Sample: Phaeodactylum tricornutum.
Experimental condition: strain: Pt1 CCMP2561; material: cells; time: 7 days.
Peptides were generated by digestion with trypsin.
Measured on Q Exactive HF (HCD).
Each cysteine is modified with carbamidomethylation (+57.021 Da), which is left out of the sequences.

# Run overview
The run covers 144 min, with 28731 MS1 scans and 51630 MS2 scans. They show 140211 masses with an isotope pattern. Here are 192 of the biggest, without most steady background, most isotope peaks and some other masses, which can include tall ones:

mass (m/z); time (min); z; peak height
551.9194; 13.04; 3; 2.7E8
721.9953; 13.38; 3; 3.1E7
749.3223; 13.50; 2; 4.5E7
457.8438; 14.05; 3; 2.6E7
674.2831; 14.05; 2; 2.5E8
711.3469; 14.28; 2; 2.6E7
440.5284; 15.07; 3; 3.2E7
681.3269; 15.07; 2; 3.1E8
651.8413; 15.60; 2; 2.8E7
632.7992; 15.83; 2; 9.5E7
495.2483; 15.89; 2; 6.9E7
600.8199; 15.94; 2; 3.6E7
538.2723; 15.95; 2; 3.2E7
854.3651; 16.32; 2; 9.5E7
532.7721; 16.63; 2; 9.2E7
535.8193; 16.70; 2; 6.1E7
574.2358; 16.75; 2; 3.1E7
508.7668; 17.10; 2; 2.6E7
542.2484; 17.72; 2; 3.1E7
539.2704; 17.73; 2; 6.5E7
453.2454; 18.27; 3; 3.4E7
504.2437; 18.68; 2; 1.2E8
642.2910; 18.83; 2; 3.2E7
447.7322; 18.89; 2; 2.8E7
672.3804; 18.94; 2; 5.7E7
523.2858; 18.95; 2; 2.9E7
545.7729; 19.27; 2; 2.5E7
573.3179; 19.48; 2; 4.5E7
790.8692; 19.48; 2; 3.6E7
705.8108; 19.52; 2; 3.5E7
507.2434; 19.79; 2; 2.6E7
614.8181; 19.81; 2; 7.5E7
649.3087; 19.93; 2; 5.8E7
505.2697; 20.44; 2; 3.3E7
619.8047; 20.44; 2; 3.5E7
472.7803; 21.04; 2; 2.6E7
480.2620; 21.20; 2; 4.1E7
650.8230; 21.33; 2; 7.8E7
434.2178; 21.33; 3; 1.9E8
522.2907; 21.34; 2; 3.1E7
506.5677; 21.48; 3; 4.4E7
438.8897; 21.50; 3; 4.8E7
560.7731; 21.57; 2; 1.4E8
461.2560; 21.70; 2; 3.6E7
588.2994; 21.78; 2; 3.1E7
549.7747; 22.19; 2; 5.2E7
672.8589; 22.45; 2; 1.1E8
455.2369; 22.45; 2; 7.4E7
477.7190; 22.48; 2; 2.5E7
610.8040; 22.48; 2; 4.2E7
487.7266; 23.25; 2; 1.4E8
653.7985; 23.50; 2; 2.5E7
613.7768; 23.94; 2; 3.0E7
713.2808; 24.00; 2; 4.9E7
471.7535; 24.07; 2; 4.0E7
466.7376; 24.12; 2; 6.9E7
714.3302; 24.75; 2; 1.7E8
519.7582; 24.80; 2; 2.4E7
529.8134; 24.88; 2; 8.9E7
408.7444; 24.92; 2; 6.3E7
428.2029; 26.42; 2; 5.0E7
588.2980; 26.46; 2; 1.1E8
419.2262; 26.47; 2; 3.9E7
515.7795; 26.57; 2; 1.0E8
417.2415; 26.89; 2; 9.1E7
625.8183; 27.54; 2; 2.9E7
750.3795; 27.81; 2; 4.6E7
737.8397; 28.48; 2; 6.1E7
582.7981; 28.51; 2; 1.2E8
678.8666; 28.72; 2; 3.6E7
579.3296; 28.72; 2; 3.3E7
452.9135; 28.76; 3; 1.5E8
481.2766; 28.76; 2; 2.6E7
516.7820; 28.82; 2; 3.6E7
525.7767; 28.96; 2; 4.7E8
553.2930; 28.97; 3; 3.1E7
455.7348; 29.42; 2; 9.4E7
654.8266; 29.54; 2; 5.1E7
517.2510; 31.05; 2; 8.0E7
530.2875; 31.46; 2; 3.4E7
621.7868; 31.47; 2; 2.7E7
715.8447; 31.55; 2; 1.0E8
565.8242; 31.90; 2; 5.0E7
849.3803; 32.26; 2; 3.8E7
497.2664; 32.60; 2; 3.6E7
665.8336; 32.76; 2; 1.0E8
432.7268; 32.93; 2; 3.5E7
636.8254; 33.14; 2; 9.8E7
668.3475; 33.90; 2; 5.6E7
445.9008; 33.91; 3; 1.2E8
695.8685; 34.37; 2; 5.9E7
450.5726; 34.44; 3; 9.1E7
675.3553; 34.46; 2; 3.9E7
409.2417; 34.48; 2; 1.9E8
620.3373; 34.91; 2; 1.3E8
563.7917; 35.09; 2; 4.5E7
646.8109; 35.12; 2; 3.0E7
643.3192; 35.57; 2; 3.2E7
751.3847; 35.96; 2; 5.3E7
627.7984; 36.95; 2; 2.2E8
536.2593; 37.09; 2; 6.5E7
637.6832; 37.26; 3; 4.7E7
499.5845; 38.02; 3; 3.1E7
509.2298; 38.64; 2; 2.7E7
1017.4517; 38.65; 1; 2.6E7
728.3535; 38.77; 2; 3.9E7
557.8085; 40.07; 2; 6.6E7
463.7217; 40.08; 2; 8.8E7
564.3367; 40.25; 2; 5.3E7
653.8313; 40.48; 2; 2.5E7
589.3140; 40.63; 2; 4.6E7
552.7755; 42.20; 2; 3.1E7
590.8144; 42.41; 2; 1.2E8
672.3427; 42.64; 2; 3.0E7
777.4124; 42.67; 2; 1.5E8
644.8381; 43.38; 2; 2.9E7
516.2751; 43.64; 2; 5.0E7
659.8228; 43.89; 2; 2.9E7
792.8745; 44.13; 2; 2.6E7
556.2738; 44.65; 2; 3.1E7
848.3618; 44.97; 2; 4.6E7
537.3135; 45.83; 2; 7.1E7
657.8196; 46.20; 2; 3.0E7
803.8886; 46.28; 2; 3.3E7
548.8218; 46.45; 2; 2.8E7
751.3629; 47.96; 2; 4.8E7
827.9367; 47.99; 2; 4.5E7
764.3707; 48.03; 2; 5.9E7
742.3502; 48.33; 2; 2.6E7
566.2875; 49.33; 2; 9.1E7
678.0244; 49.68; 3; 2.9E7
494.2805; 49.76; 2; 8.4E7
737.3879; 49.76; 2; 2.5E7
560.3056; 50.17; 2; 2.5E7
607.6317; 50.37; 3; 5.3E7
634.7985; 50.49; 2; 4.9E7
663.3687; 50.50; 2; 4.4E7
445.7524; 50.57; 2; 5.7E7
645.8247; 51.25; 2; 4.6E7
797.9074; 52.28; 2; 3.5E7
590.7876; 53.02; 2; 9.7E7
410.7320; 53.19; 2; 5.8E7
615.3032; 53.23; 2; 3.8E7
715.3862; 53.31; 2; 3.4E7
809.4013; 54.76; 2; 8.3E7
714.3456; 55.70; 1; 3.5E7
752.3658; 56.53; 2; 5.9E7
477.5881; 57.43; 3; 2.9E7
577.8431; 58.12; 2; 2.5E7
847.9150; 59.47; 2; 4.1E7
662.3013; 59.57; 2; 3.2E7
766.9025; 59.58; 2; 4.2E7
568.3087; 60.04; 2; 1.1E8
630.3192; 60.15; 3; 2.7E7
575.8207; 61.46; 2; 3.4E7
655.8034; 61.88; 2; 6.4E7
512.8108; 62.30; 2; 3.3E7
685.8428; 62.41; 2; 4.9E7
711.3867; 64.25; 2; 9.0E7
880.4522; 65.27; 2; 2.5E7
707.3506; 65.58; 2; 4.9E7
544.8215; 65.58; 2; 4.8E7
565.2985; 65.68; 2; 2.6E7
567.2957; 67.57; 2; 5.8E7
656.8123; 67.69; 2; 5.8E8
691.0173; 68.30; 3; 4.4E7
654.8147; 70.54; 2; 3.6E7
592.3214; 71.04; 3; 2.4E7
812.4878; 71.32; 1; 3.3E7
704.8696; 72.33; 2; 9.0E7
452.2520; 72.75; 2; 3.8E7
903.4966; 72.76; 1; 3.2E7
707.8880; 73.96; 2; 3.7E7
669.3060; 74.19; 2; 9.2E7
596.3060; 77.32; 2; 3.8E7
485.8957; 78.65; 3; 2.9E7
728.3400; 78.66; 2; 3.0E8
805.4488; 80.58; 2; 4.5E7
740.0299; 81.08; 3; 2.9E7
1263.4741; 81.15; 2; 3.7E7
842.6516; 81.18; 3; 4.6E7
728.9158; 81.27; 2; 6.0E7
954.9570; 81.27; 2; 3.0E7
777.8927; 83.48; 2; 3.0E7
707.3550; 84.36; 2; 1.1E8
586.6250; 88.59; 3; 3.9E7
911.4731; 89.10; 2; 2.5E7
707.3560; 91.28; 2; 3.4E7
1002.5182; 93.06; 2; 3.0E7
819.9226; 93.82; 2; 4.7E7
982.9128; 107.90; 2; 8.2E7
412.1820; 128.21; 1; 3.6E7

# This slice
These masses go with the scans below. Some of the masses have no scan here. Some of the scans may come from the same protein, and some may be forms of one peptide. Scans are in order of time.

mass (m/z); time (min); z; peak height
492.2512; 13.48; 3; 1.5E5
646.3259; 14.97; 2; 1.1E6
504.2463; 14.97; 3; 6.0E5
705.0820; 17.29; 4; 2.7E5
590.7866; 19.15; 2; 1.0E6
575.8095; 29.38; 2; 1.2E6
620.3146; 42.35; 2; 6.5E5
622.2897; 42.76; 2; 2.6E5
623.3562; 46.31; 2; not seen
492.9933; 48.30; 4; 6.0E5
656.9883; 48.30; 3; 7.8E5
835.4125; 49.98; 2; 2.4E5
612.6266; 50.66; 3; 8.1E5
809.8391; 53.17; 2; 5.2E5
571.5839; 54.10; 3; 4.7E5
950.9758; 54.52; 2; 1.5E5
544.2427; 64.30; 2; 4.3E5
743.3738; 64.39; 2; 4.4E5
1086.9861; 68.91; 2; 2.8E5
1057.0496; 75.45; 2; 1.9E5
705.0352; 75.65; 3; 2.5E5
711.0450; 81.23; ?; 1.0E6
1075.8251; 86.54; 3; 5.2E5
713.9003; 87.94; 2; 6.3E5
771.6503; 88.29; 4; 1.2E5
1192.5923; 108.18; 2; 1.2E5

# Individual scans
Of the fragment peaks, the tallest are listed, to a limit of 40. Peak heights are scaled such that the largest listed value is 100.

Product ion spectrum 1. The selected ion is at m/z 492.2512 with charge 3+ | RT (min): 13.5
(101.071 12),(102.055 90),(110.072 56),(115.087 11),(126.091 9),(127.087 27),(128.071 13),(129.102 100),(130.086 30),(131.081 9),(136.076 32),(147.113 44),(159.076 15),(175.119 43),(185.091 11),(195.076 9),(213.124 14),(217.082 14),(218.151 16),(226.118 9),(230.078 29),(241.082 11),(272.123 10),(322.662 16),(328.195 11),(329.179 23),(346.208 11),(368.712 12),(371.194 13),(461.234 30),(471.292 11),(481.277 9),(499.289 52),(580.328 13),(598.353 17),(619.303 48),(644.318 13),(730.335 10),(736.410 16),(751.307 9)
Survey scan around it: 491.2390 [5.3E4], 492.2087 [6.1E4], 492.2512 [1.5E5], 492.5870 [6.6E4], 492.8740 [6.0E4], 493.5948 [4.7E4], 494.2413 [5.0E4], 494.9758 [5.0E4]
Labelled peaks:
101.071 immonium Q
102.055 immonium E
129.102 y(1)-H2O
130.086 y(1)-NH3
147.113 y(1)
218.151 y(2)
272.123 int. AAE
328.195 y(3)-H2O
329.179 y(3)-NH3
346.208 y(3)
371.194 int. VAAE
461.234 y(4)
471.292 a(5)
481.277 b(5)-H2O
499.289 b(5)
598.353 b(6)
619.303 y(6)
730.335 y(7)-H2O
Leading candidate: KVAAEVEEGTDQAK
Conf.: near certain, 99%
From: MI domain-containing protein (PHATRDRAFT_50049, B7GCR5)

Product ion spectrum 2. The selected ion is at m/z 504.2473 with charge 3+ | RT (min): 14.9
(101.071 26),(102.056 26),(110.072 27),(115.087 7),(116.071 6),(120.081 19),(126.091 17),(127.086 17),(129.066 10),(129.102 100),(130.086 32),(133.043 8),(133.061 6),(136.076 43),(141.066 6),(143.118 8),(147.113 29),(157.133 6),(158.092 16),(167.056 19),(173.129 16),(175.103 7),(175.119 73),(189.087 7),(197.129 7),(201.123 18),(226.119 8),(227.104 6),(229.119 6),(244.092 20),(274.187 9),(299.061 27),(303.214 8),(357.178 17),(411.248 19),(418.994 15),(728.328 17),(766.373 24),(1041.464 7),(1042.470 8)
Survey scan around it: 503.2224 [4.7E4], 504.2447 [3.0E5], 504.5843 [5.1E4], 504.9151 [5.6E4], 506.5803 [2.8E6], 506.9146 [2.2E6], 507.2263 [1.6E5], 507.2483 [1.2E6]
Labelled peaks:
101.071 immonium Q
110.072 immonium H
158.092 y(1)-NH3
175.119 y(1)
201.123 a(2)
229.119 b(2)
274.187 y(2)
357.178 b(3)
411.248 y(3)
728.328 y(6)
766.373 b(7)-NH3
1041.464 y(9)
1042.470 y(9) isotope
Leading candidate: LDQIANQSDDHVR
Conf.: very likely, 95%
From: Cyclic nucleotide-binding domain-containing protein (PHATRDRAFT_44387, B7FTX6)

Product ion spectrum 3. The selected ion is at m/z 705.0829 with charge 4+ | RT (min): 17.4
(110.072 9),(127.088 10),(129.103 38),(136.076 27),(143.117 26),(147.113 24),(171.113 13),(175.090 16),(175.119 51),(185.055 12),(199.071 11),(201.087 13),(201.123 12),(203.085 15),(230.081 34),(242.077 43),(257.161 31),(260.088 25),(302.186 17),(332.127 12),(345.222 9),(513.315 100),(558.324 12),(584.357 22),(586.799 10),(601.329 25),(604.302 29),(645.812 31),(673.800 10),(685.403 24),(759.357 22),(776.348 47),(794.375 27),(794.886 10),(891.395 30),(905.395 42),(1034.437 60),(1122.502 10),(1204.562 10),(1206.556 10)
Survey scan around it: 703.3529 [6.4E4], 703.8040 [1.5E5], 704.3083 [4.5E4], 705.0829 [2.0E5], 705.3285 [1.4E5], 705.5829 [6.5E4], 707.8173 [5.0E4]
Labelled peaks:
110.072 immonium H
143.117 a(2)
171.113 b(2)
175.119 y(1)
257.161 y(5)++
345.222 y(3)
513.315 y(5)
584.357 y(6)
645.812 b(13)++
685.403 y(7)
794.375 b(16)++
Leading candidate: AVSHAGAERPAENPEAADEDDTAPAAVR
Conf.: very likely, 90%
From: DNA replication complex GINS protein PSF2 N-terminal domain-containing protein (PTTT1_LOCUS34672, A0A8J9X607)

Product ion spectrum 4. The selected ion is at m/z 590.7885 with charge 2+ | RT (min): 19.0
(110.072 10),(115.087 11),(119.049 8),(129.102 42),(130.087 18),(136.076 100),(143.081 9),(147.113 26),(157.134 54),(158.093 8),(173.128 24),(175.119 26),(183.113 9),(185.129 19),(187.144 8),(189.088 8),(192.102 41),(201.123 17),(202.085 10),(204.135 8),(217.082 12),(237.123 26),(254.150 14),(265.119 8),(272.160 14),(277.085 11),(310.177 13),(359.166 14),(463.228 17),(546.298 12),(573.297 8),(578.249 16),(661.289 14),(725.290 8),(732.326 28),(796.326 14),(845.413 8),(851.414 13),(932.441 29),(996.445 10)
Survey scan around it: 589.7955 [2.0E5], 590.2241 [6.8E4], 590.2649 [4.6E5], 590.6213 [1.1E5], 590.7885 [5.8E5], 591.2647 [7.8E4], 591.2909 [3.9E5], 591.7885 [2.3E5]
Labelled peaks:
157.134 a(2)
158.093 y(1)-NH3
175.119 y(1)
185.129 b(2)
254.150 b(3)-H2O
272.160 b(3)
463.228 y(4)
578.249 y(5)
661.289 y(6)-CH4SO
725.290 y(6)
732.326 y(7)-CH4SO
796.326 y(7)
845.413 y(8)-CH4SO
932.441 y(9)-CH4SO
996.445 y(9)
Leading candidate: AISLAM(+15.99)DNSSR
Conf.: very likely, 90%
From: MI domain-containing protein (PHATRDRAFT_50049, B7GCR5)

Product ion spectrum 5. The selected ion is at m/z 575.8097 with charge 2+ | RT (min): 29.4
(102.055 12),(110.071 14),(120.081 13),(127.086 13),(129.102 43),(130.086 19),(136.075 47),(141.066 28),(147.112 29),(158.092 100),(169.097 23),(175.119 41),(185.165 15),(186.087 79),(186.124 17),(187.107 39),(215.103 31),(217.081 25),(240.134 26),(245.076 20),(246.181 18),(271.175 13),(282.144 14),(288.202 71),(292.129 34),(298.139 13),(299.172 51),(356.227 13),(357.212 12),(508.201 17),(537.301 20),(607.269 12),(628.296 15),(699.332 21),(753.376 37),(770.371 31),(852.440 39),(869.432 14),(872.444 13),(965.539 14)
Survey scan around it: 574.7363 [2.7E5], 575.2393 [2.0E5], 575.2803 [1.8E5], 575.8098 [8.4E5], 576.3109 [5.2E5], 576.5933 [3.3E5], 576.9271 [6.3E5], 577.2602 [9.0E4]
Labelled peaks:
102.055 immonium E
129.102 y(1)-H2O
130.086 y(1)-NH3
136.075 immonium Y
147.112 y(1)
158.092 a(2)
169.097 int. VS-H2O
186.087 b(2)
187.107 int. VS
217.081 int. SE
246.181 y(2)
271.175 a(3)
282.144 b(3)-NH3
292.129 int. YQ
299.172 b(3)
356.227 y(3)-H2O
357.212 y(3)-NH3
508.201 int. SEYQ
537.301 y(4)
753.376 y(6)
852.440 y(7)
965.539 y(8)
Leading candidate: NAIVSEYQVK
Conf.: near certain, 99%
From: MI domain-containing protein (PHATRDRAFT_50049, B7GCR5)

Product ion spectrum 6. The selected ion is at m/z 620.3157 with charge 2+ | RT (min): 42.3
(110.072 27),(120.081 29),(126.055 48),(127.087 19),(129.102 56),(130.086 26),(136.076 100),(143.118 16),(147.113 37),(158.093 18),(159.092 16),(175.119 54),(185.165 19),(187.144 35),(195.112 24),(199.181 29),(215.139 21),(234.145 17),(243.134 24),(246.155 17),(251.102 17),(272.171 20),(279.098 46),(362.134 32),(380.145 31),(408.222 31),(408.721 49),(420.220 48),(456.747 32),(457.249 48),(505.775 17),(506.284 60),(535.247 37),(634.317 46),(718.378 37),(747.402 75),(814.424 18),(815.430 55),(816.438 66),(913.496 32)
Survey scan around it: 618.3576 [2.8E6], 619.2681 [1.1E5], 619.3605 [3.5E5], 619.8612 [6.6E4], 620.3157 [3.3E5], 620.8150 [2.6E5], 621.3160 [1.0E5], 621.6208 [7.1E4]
Labelled peaks:
136.076 immonium Y
158.093 y(1)-NH3
175.119 y(1)
251.102 a(2)
279.098 b(2)
362.134 b(3)-H2O
380.145 b(3)
420.220 y(4)
535.247 y(5)
634.317 y(6)
747.402 y(7)
Leading candidate: YDTILVDTSGR
Conf.: near certain, 99%
From: SRP54-type proteins GTP-binding domain-containing protein (PTTT1_LOCUS14542, A0A8J9S3T9)

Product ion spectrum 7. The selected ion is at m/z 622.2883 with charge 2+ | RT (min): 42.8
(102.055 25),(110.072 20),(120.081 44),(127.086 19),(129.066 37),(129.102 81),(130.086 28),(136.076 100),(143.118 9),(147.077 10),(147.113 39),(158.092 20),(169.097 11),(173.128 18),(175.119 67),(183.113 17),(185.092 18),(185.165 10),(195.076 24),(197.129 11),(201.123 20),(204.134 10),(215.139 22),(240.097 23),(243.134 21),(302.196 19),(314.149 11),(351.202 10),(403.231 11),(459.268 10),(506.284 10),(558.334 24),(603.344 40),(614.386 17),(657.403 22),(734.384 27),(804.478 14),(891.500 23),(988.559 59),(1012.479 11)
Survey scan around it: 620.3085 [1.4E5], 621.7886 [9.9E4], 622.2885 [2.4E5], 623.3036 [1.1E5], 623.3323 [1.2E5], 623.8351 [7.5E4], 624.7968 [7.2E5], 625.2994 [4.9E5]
Labelled peaks:
102.055 a(1)
136.076 immonium Y
158.092 y(1)-NH3
175.119 y(1)
403.231 y(3)
603.344 y(5)
734.384 y(6)
1012.479 y(8)
Leading candidate: ETDYMTVVER with an M+1 precursor
Conf.: near certain, 99%
From: NAD(P)-binding domain-containing protein (PTTT1_LOCUS40423, A0A8J9SFD2)

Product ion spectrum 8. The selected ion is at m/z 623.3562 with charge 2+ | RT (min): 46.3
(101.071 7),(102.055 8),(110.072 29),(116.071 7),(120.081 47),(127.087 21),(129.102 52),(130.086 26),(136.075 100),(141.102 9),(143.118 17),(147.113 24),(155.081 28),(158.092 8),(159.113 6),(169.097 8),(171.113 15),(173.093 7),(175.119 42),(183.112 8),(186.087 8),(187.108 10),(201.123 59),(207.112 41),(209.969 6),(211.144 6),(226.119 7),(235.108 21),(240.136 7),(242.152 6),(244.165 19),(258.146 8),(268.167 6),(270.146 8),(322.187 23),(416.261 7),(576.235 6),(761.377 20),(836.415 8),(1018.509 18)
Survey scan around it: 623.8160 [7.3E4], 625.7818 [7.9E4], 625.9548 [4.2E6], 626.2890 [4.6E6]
Labelled peaks:
101.071 immonium Q
129.102 y(1)-H2O
130.086 y(1)-NH3
147.113 y(1)
159.113 a(2)
169.097 b(2)-H2O
187.108 b(2)
270.146 b(3)-H2O
Leading candidate: VSTADIQVAITK
Conf.: toss-up, 55%
Other possibilities: another sequence or form - toss-up, 45%
From: ESCRT-II complex subunit VPS22 (PTTT1_LOCUS34553, A0A8J9X4F4), if the peptide is right

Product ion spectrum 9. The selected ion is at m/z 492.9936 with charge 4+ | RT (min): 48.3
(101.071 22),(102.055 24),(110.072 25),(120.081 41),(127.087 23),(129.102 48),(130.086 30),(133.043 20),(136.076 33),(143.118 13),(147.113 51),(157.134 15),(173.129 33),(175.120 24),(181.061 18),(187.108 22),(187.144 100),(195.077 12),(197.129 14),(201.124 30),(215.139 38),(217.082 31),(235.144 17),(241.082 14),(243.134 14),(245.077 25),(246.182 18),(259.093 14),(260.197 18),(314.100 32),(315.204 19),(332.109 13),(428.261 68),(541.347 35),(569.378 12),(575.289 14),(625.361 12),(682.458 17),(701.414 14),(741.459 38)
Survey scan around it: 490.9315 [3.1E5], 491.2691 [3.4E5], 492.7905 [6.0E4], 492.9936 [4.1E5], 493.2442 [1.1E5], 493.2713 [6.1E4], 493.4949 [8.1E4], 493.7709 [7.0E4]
Labelled peaks:
101.071 immonium Q
102.055 immonium E
110.072 immonium H
120.081 immonium F
129.102 y(1)-H2O
130.086 y(1)-NH3
133.043 immonium C(cam)
147.113 y(1)
187.144 a(2)
197.129 b(2)-H2O
215.139 b(2)
246.182 y(2)
575.289 y(9)-NH3++
625.361 y(5)
Leading candidate: TLEELGCQEFHHEIVK
Conf.: very likely, 90%
From: MI domain-containing protein (PHATRDRAFT_50049, B7GCR5)

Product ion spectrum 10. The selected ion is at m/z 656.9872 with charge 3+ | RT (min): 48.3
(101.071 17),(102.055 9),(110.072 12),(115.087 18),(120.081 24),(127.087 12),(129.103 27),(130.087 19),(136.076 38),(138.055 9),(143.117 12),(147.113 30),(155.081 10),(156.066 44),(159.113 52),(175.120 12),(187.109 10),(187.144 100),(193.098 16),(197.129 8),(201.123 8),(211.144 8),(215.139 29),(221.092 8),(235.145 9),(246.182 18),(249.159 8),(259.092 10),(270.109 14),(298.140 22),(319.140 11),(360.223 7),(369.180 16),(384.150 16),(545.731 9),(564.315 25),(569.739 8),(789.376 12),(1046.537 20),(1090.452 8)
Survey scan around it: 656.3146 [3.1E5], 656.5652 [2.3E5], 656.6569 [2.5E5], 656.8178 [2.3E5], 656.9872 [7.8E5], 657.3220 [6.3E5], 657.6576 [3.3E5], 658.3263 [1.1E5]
The same neutral mass as scan 9, in a different charge state and at about the same time. Recurring here: that scan's b(2), y(1) and y(2).
Labelled peaks:
101.071 immonium Q
102.055 immonium E
110.072 immonium H
120.081 immonium F
129.103 y(1)-H2O
130.087 y(1)-NH3
147.113 y(1)
187.144 a(2)
197.129 b(2)-H2O
215.139 b(2)
246.182 y(2)
Leading candidate: TLEELGCQEFHHEIVK
Conf.: toss-up, 60%
Other possibilities: another sequence or form - toss-up, 40%
From: MI domain-containing protein (PHATRDRAFT_50049, B7GCR5), if the peptide is right

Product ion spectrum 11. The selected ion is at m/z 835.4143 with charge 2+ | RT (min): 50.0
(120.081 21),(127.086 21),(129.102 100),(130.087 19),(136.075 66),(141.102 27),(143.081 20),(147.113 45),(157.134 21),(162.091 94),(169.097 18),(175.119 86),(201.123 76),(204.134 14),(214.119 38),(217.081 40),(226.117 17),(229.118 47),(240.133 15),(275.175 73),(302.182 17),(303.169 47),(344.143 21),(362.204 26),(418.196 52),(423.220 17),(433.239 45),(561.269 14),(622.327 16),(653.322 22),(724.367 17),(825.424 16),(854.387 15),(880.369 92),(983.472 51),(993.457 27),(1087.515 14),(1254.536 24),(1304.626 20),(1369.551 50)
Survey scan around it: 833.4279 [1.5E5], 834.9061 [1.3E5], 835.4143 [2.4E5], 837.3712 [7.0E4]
Labelled peaks:
129.102 y(1)-H2O
130.087 y(1)-NH3
136.075 immonium Y
147.113 y(1)
201.123 a(2)
229.118 b(2)
344.143 b(3)
362.204 y(4)
433.239 y(5)
653.322 y(7)
724.367 y(8)
825.424 y(9)
983.472 y(11)
Leading candidate: DLDTQLSATAGYAGGTK with an M+1 precursor
Conf.: near certain, 98%
From: Peptide-methionine (S)-S-oxide reductase (PTTT1_LOCUS17249, A0A8J9TJI1)

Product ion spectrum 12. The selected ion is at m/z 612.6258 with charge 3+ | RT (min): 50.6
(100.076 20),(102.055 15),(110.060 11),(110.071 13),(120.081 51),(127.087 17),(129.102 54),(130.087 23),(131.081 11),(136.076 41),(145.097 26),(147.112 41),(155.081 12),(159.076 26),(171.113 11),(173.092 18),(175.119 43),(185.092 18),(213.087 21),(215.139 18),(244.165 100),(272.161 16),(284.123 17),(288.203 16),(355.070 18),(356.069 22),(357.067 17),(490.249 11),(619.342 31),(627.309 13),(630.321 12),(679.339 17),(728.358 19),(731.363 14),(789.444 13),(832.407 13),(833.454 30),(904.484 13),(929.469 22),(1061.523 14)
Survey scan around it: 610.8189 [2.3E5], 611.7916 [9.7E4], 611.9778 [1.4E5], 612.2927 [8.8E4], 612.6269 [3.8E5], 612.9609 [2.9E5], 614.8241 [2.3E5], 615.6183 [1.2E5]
Labelled peaks:
102.055 immonium E
110.071 immonium H
120.081 immonium F
129.102 y(1)-H2O
130.087 y(1)-NH3
145.097 a(2)
147.112 y(1)
155.081 b(2)-H2O
173.092 b(2)
490.249 y(4)
627.309 y(5)
728.358 y(6)
1061.523 y(9)
Leading candidate: ATGTEDSLSFVTHDVEK
Conf.: very likely, 90%
From: NAD(P)-binding domain-containing protein (PTTT1_LOCUS40423, A0A8J9SFD2)

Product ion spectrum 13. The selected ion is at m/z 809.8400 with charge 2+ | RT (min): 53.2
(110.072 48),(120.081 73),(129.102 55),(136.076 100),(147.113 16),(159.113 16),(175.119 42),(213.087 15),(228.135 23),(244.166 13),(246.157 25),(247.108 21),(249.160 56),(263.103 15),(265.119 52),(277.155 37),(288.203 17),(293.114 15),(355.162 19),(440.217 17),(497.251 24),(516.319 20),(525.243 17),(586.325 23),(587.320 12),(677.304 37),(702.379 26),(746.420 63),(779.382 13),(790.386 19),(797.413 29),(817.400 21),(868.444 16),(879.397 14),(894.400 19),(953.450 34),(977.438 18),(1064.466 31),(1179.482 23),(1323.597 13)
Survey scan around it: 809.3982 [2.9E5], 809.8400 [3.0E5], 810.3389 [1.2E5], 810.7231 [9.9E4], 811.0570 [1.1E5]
Labelled peaks:
120.081 immonium F
136.076 immonium Y
175.119 y(1)
265.119 a(2)
288.203 y(2)
293.114 b(2)
516.319 y(4)
702.379 y(6)
817.400 y(7)
977.438 y(8)
1064.466 y(9)
Leading candidate: EYFDSCDADEVIR
Conf.: near certain, 99%
From: MI domain-containing protein (PHATRDRAFT_50049, B7GCR5)

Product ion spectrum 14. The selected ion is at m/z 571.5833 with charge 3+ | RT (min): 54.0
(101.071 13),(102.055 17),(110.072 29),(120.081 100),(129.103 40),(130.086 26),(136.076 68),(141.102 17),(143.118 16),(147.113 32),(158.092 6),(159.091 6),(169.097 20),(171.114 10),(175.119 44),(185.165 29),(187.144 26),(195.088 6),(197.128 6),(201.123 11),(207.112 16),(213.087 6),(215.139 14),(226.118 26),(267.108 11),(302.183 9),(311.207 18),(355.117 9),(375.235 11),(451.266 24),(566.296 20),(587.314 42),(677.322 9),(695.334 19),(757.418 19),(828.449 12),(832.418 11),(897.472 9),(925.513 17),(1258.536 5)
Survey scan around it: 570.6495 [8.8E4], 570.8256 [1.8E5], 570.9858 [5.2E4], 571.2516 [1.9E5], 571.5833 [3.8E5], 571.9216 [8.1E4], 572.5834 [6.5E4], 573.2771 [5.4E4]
Labelled peaks:
102.055 immonium E
110.072 immonium H
120.081 immonium F
136.076 immonium Y
158.092 y(1)-NH3
175.119 y(1)
355.117 int. CGH
451.266 y(3)
566.296 y(4)
677.322 y(5)-H2O
695.334 y(5)
1258.536 y(10)
Leading candidate: VCGHEAESFEDYLR with an M+1 precursor
Conf.: very likely, 90%
From: NAD(P)-binding domain-containing protein (PTTT1_LOCUS40423, A0A8J9SFD2)

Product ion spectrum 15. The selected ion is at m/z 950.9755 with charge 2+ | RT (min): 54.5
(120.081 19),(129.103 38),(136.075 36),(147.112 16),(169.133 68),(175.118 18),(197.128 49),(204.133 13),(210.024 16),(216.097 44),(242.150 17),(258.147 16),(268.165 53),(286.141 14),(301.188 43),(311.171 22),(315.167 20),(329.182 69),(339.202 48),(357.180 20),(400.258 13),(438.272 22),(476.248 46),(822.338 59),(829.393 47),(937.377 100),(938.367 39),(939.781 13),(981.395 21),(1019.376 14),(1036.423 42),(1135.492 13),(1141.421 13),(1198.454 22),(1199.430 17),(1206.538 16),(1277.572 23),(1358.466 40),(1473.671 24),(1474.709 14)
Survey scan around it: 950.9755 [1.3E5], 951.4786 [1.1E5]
Labelled peaks:
129.103 y(1)-H2O
147.112 y(1)
216.097 int. SAG
242.150 int. AGL
258.147 b(3)
268.165 int. GLP
315.167 b(4)
329.182 int. SAGL
339.202 int. AGLP
438.272 int. PVAAV
476.248 y(5)
822.338 y(8)
937.377 y(9)
1036.423 y(10)
1135.492 y(11)
1206.538 y(12)
1277.572 y(13)
1473.671 y(15)
Leading candidate: VSAGLPVAAVVN(+0.98)CADNSGAK
Conf.: near certain, 99%
From: 60S ribosomal protein L23 (rpl14, B7GDH3)

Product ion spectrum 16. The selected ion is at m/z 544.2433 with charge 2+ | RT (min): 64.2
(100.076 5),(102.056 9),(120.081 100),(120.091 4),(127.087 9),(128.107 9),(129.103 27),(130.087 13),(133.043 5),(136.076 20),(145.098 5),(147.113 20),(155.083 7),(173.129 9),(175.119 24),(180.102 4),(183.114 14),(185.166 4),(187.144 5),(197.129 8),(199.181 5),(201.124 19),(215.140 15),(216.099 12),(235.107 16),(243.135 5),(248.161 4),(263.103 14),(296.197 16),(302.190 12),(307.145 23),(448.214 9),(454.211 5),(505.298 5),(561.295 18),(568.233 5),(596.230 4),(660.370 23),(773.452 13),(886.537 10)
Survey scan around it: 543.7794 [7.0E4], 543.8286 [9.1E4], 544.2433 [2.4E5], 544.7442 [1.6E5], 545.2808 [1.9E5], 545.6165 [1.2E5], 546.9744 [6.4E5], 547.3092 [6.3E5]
Labelled peaks:
102.056 immonium E
120.081 immonium F
129.103 y(1)-H2O
130.087 y(1)-NH3
133.043 immonium C(cam)
147.113 y(1)
235.107 a(2)
263.103 b(2)
307.145 y(2)
454.211 y(3)
Leading candidate: FDLEEFCK
Conf.: very likely, 95%
From: Coumaryl-coa ligase (CCL1, B7FT13)

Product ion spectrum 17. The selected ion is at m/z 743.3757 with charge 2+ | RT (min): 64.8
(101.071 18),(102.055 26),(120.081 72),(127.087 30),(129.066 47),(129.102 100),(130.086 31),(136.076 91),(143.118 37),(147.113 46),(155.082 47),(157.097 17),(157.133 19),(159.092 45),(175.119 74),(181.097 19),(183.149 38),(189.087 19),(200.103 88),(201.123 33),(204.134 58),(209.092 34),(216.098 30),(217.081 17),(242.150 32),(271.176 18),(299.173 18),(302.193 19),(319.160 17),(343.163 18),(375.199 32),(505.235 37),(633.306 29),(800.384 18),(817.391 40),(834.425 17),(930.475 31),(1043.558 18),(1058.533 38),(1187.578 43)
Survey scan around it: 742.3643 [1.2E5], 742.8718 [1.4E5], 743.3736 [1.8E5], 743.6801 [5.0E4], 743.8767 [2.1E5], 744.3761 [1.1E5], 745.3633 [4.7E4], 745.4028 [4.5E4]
Labelled peaks:
101.071 a(2)
102.055 immonium E
129.066 b(2)
159.092 immonium W
175.119 y(1)
200.103 b(3)
271.176 a(4)
299.173 b(4)
375.199 y(3)
817.391 y(6)
930.475 y(7)
1058.533 y(8)
1187.578 y(9)
Leading candidate: AGAVEQLQQWAER
Conf.: near certain, 99%
From: SRP54-type proteins GTP-binding domain-containing protein (PTTT1_LOCUS14542, A0A8J9S3T9)

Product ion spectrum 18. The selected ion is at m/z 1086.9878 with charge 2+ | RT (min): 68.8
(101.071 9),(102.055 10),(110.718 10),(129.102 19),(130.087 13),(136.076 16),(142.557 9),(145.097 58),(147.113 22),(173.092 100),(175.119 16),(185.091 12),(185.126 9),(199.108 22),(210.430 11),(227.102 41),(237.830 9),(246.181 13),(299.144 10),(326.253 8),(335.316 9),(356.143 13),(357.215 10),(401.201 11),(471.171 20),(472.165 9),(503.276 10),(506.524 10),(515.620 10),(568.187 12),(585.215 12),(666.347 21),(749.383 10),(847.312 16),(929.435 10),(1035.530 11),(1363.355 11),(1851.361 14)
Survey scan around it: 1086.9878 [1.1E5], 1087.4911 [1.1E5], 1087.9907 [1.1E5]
Labelled peaks: -
Leading candidate: unidentified

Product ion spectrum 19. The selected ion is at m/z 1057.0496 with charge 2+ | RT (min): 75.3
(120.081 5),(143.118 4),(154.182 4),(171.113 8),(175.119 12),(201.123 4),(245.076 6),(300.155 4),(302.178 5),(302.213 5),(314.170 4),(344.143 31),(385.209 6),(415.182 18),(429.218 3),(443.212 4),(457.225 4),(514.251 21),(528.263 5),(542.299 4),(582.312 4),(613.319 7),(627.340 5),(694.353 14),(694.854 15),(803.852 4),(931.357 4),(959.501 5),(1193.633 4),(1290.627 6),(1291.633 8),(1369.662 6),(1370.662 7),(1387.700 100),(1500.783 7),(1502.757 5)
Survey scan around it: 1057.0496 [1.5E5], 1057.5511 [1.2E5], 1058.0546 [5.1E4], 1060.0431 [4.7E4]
Labelled peaks:
143.118 a(2)
171.113 b(2)
175.119 y(1)
201.123 int. LS
245.076 int. DE
314.170 int. VVD
344.143 int. VDE
385.209 b(4)
443.212 int. VVDE
514.251 b(5)
542.299 int. PPAYL
613.319 b(6)
694.353 y(12)++
694.854 y(12)++ isotope
1370.662 y(12)-NH3
1387.700 y(12)
1500.783 y(13)
Leading candidate: AVVDEVLPPAYLSEQNNVR
Conf.: very likely, 90%
From: MI domain-containing protein (PHATRDRAFT_50049, B7GCR5)

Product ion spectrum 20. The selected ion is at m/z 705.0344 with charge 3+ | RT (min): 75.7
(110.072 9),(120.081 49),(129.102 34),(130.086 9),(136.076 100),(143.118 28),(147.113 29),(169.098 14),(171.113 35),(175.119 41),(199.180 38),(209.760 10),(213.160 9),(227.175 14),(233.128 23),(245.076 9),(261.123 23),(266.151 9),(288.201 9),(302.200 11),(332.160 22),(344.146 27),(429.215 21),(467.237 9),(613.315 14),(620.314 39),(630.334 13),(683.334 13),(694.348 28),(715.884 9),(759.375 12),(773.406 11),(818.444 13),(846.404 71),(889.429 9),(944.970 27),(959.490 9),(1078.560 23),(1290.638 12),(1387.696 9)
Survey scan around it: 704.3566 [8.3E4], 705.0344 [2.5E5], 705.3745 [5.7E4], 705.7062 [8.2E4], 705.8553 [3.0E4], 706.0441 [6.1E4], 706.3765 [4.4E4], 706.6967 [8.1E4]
The same neutral mass as scan 19, in a different charge state and at about the same time. Recurring here: that scan's b(2), b(6), y(1), y(12) and y(12)++.
Labelled peaks:
136.076 immonium Y
143.118 a(2)
169.098 int. PA
171.113 b(2)
175.119 y(1)
213.160 int. VL
245.076 int. DE
266.151 int. PPA
332.160 int. PAY
344.146 int. VDE
429.215 int. PPAY
613.315 b(6)
630.334 y(5)
694.348 y(12)++
759.375 y(6)
846.404 y(7)
959.490 y(8)
1290.638 y(11)
1387.696 y(12)
Leading candidate: AVVDEVLPPAYLSEQNNVR
Conf.: near certain, 99%
From: MI domain-containing protein (PHATRDRAFT_50049, B7GCR5)

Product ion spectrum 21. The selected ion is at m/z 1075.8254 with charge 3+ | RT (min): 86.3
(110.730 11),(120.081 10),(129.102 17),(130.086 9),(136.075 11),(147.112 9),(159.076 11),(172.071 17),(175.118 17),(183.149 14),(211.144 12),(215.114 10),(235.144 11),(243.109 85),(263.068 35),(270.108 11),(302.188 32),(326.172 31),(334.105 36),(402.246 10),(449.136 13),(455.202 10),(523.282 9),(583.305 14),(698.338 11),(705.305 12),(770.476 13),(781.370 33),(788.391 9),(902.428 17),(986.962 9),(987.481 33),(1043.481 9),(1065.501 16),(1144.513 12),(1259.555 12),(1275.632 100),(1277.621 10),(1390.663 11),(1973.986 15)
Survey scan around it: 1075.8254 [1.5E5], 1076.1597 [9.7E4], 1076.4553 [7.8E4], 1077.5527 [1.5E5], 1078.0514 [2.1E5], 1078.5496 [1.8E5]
Labelled peaks:
136.075 immonium Y
159.076 a(2)
175.118 y(1)
270.108 b(3)-CH4SO
326.172 int. PID
334.105 b(3)
402.246 y(3)
449.136 b(4)
698.338 int. PIDEKD
705.305 int. PTYVED
788.391 y(7)
902.428 y(8)
1065.501 y(9)
1275.632 y(11)
1390.663 y(12)
Leading candidate: DAM(+15.99)DPTYVEDVPIDEKDPLYNAAEDLNR with an M+1 precursor
Conf.: very likely, 90%
From: MI domain-containing protein (PHATRDRAFT_50049, B7GCR5)

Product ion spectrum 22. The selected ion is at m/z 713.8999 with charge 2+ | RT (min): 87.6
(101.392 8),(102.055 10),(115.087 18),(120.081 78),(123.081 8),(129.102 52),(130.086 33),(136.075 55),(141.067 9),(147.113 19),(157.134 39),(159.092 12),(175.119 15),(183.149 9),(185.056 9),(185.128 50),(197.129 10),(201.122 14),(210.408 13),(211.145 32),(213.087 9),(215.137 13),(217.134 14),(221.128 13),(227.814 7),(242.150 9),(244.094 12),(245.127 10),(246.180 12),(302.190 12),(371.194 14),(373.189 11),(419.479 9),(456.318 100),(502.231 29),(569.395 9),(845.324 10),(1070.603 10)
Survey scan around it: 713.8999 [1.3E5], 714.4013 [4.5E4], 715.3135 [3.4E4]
Labelled peaks:
102.055 immonium E
120.081 immonium F
129.102 y(1)-H2O
130.086 y(1)-NH3
147.113 y(1)
157.134 a(2)
183.149 int. IP-CO
185.128 b(2)
211.145 int. IP
213.087 int. DP
217.134 int. PF-CO
242.150 b(3)
244.094 int. AGD
245.127 int. PF
246.180 y(2)
371.194 int. QEI
373.189 int. PFQ
456.318 y(4)
502.231 int. PFQE
569.395 y(5)
1070.603 y(9)
Leading candidate: IAGDPFQEIPLVK
Conf.: near certain, 99%
From: NAD(P)-binding domain-containing protein (PTTT1_LOCUS40423, A0A8J9SFD2)

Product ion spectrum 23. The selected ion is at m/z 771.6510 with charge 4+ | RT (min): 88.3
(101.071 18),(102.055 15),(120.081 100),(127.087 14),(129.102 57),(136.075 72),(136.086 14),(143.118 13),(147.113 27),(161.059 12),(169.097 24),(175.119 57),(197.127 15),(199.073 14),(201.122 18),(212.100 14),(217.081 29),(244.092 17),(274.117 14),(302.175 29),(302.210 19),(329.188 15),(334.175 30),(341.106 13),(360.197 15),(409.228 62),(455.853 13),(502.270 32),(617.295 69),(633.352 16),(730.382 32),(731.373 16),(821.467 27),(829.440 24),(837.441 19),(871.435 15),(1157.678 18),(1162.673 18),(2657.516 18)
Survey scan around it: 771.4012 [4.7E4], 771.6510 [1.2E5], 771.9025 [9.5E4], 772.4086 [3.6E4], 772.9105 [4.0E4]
Labelled peaks:
101.071 immonium Q
102.055 a(1)
175.119 y(1)
244.092 b(2)
341.106 b(3)-H2O
360.197 y(3)
502.270 y(5)
617.295 y(6)
730.382 y(7)
829.440 y(8)
Leading candidate: ENDEEGKPLPNLQVPHETLLVLDAAQGR with an M+1 precursor
Conf.: very likely, 85%
Other possibilities: another sequence or form - long shot, 15%
From: SRP54-type proteins GTP-binding domain-containing protein (PTTT1_LOCUS14542, A0A8J9S3T9)

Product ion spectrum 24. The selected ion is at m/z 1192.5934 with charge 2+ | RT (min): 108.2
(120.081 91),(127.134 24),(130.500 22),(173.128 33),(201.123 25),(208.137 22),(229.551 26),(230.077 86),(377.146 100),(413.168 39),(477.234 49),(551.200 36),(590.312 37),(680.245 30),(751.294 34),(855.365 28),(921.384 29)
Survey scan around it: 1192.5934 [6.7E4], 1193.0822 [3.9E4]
Labelled peaks:
173.128 a(2)
201.123 b(2)
477.234 y(4)
590.312 y(5)
Leading candidate: LSLEM(+15.99)RASPLPHSEETLDQSK
Conf.: toss-up, 55%
Other possibilities: another sequence or form - toss-up, 45%
From: Uncharacterized protein (PTTT1_LOCUS9991, A0A8J9T7T7), if the peptide is right

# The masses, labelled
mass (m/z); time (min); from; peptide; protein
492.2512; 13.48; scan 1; KVAAEVEEGTDQAK; MI domain-containing protein (B7GCR5)
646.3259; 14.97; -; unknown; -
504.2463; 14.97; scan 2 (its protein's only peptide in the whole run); LDQIANQSDDHVR; Cyclic nucleotide-binding domain-containing protein (B7FTX6) (rests on one peptide)
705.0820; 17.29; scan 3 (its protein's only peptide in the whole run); AVSHAGAERPAENPEAADEDDTAPAAVR; DNA replication complex GINS protein PSF2 N-terminal domain-containing protein (A0A8J9X607) (rests on one peptide)
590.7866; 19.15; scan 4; AISLAM(+15.99)DNSSR; MI domain-containing protein (B7GCR5)
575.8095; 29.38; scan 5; NAIVSEYQVK; MI domain-containing protein (B7GCR5)
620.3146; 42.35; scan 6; YDTILVDTSGR; SRP54-type proteins GTP-binding domain-containing protein (A0A8J9S3T9)
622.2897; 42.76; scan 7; ETDYMTVVER with an M+1 precursor; NAD(P)-binding domain-containing protein (A0A8J9SFD2)
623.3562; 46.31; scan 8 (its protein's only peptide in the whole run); VSTADIQVAITK (uncertain); ESCRT-II complex subunit VPS22 (A0A8J9X4F4), if the peptide is right (rests on one peptide)
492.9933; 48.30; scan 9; TLEELGCQEFHHEIVK; MI domain-containing protein (B7GCR5)
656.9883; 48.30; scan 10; TLEELGCQEFHHEIVK (uncertain); MI domain-containing protein (B7GCR5), if the peptide is right
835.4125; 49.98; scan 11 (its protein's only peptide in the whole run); DLDTQLSATAGYAGGTK with an M+1 precursor; Peptide-methionine (S)-S-oxide reductase (A0A8J9TJI1) (rests on one peptide)
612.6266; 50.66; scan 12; ATGTEDSLSFVTHDVEK; NAD(P)-binding domain-containing protein (A0A8J9SFD2)
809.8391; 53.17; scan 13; EYFDSCDADEVIR; MI domain-containing protein (B7GCR5)
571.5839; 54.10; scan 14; VCGHEAESFEDYLR with an M+1 precursor; NAD(P)-binding domain-containing protein (A0A8J9SFD2)
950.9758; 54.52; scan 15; VSAGLPVAAVVN(+0.98)CADNSGAK; rpl14
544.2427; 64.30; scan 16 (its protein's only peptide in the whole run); FDLEEFCK; CCL1 (rests on one peptide)
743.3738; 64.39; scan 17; AGAVEQLQQWAER; SRP54-type proteins GTP-binding domain-containing protein (A0A8J9S3T9)
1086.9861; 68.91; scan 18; unknown; -
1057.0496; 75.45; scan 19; AVVDEVLPPAYLSEQNNVR; MI domain-containing protein (B7GCR5)
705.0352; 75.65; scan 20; AVVDEVLPPAYLSEQNNVR; MI domain-containing protein (B7GCR5)
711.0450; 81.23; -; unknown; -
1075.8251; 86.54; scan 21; DAM(+15.99)DPTYVEDVPIDEKDPLYNAAEDLNR with an M+1 precursor; MI domain-containing protein (B7GCR5)
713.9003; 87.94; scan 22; IAGDPFQEIPLVK; NAD(P)-binding domain-containing protein (A0A8J9SFD2)
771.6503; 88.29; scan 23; ENDEEGKPLPNLQVPHETLLVLDAAQGR with an M+1 precursor; SRP54-type proteins GTP-binding domain-containing protein (A0A8J9S3T9)
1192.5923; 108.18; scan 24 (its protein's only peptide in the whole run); LSLEM(+15.99)RASPLPHSEETLDQSK (uncertain); Uncharacterized protein (A0A8J9T7T7), if the peptide is right (rests on one peptide)

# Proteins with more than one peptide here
- Scans 1, 4, 5, 9, 13, 19, 20 and 21: 7 peptides of MI domain-containing protein (PHATRDRAFT_50049, B7GCR5). These scans cover residues 101-128, 171-199, 201-211, 265-283, 392-401 and 443-456 of its 456 residues. Scan 10 may belong here too.
- Scans 6, 17 and 23: 3 peptides of SRP54-type proteins GTP-binding domain-containing protein (PTTT1_LOCUS14542, A0A8J9S3T9). These scans cover residues 137-149, 180-190 and 215-242 of its 298 residues.
- Scans 7, 12, 14 and 22: 4 peptides of NAD(P)-binding domain-containing protein (PTTT1_LOCUS40423, A0A8J9SFD2). These scans cover residues 136-148 and 311-351 of its 365 residues.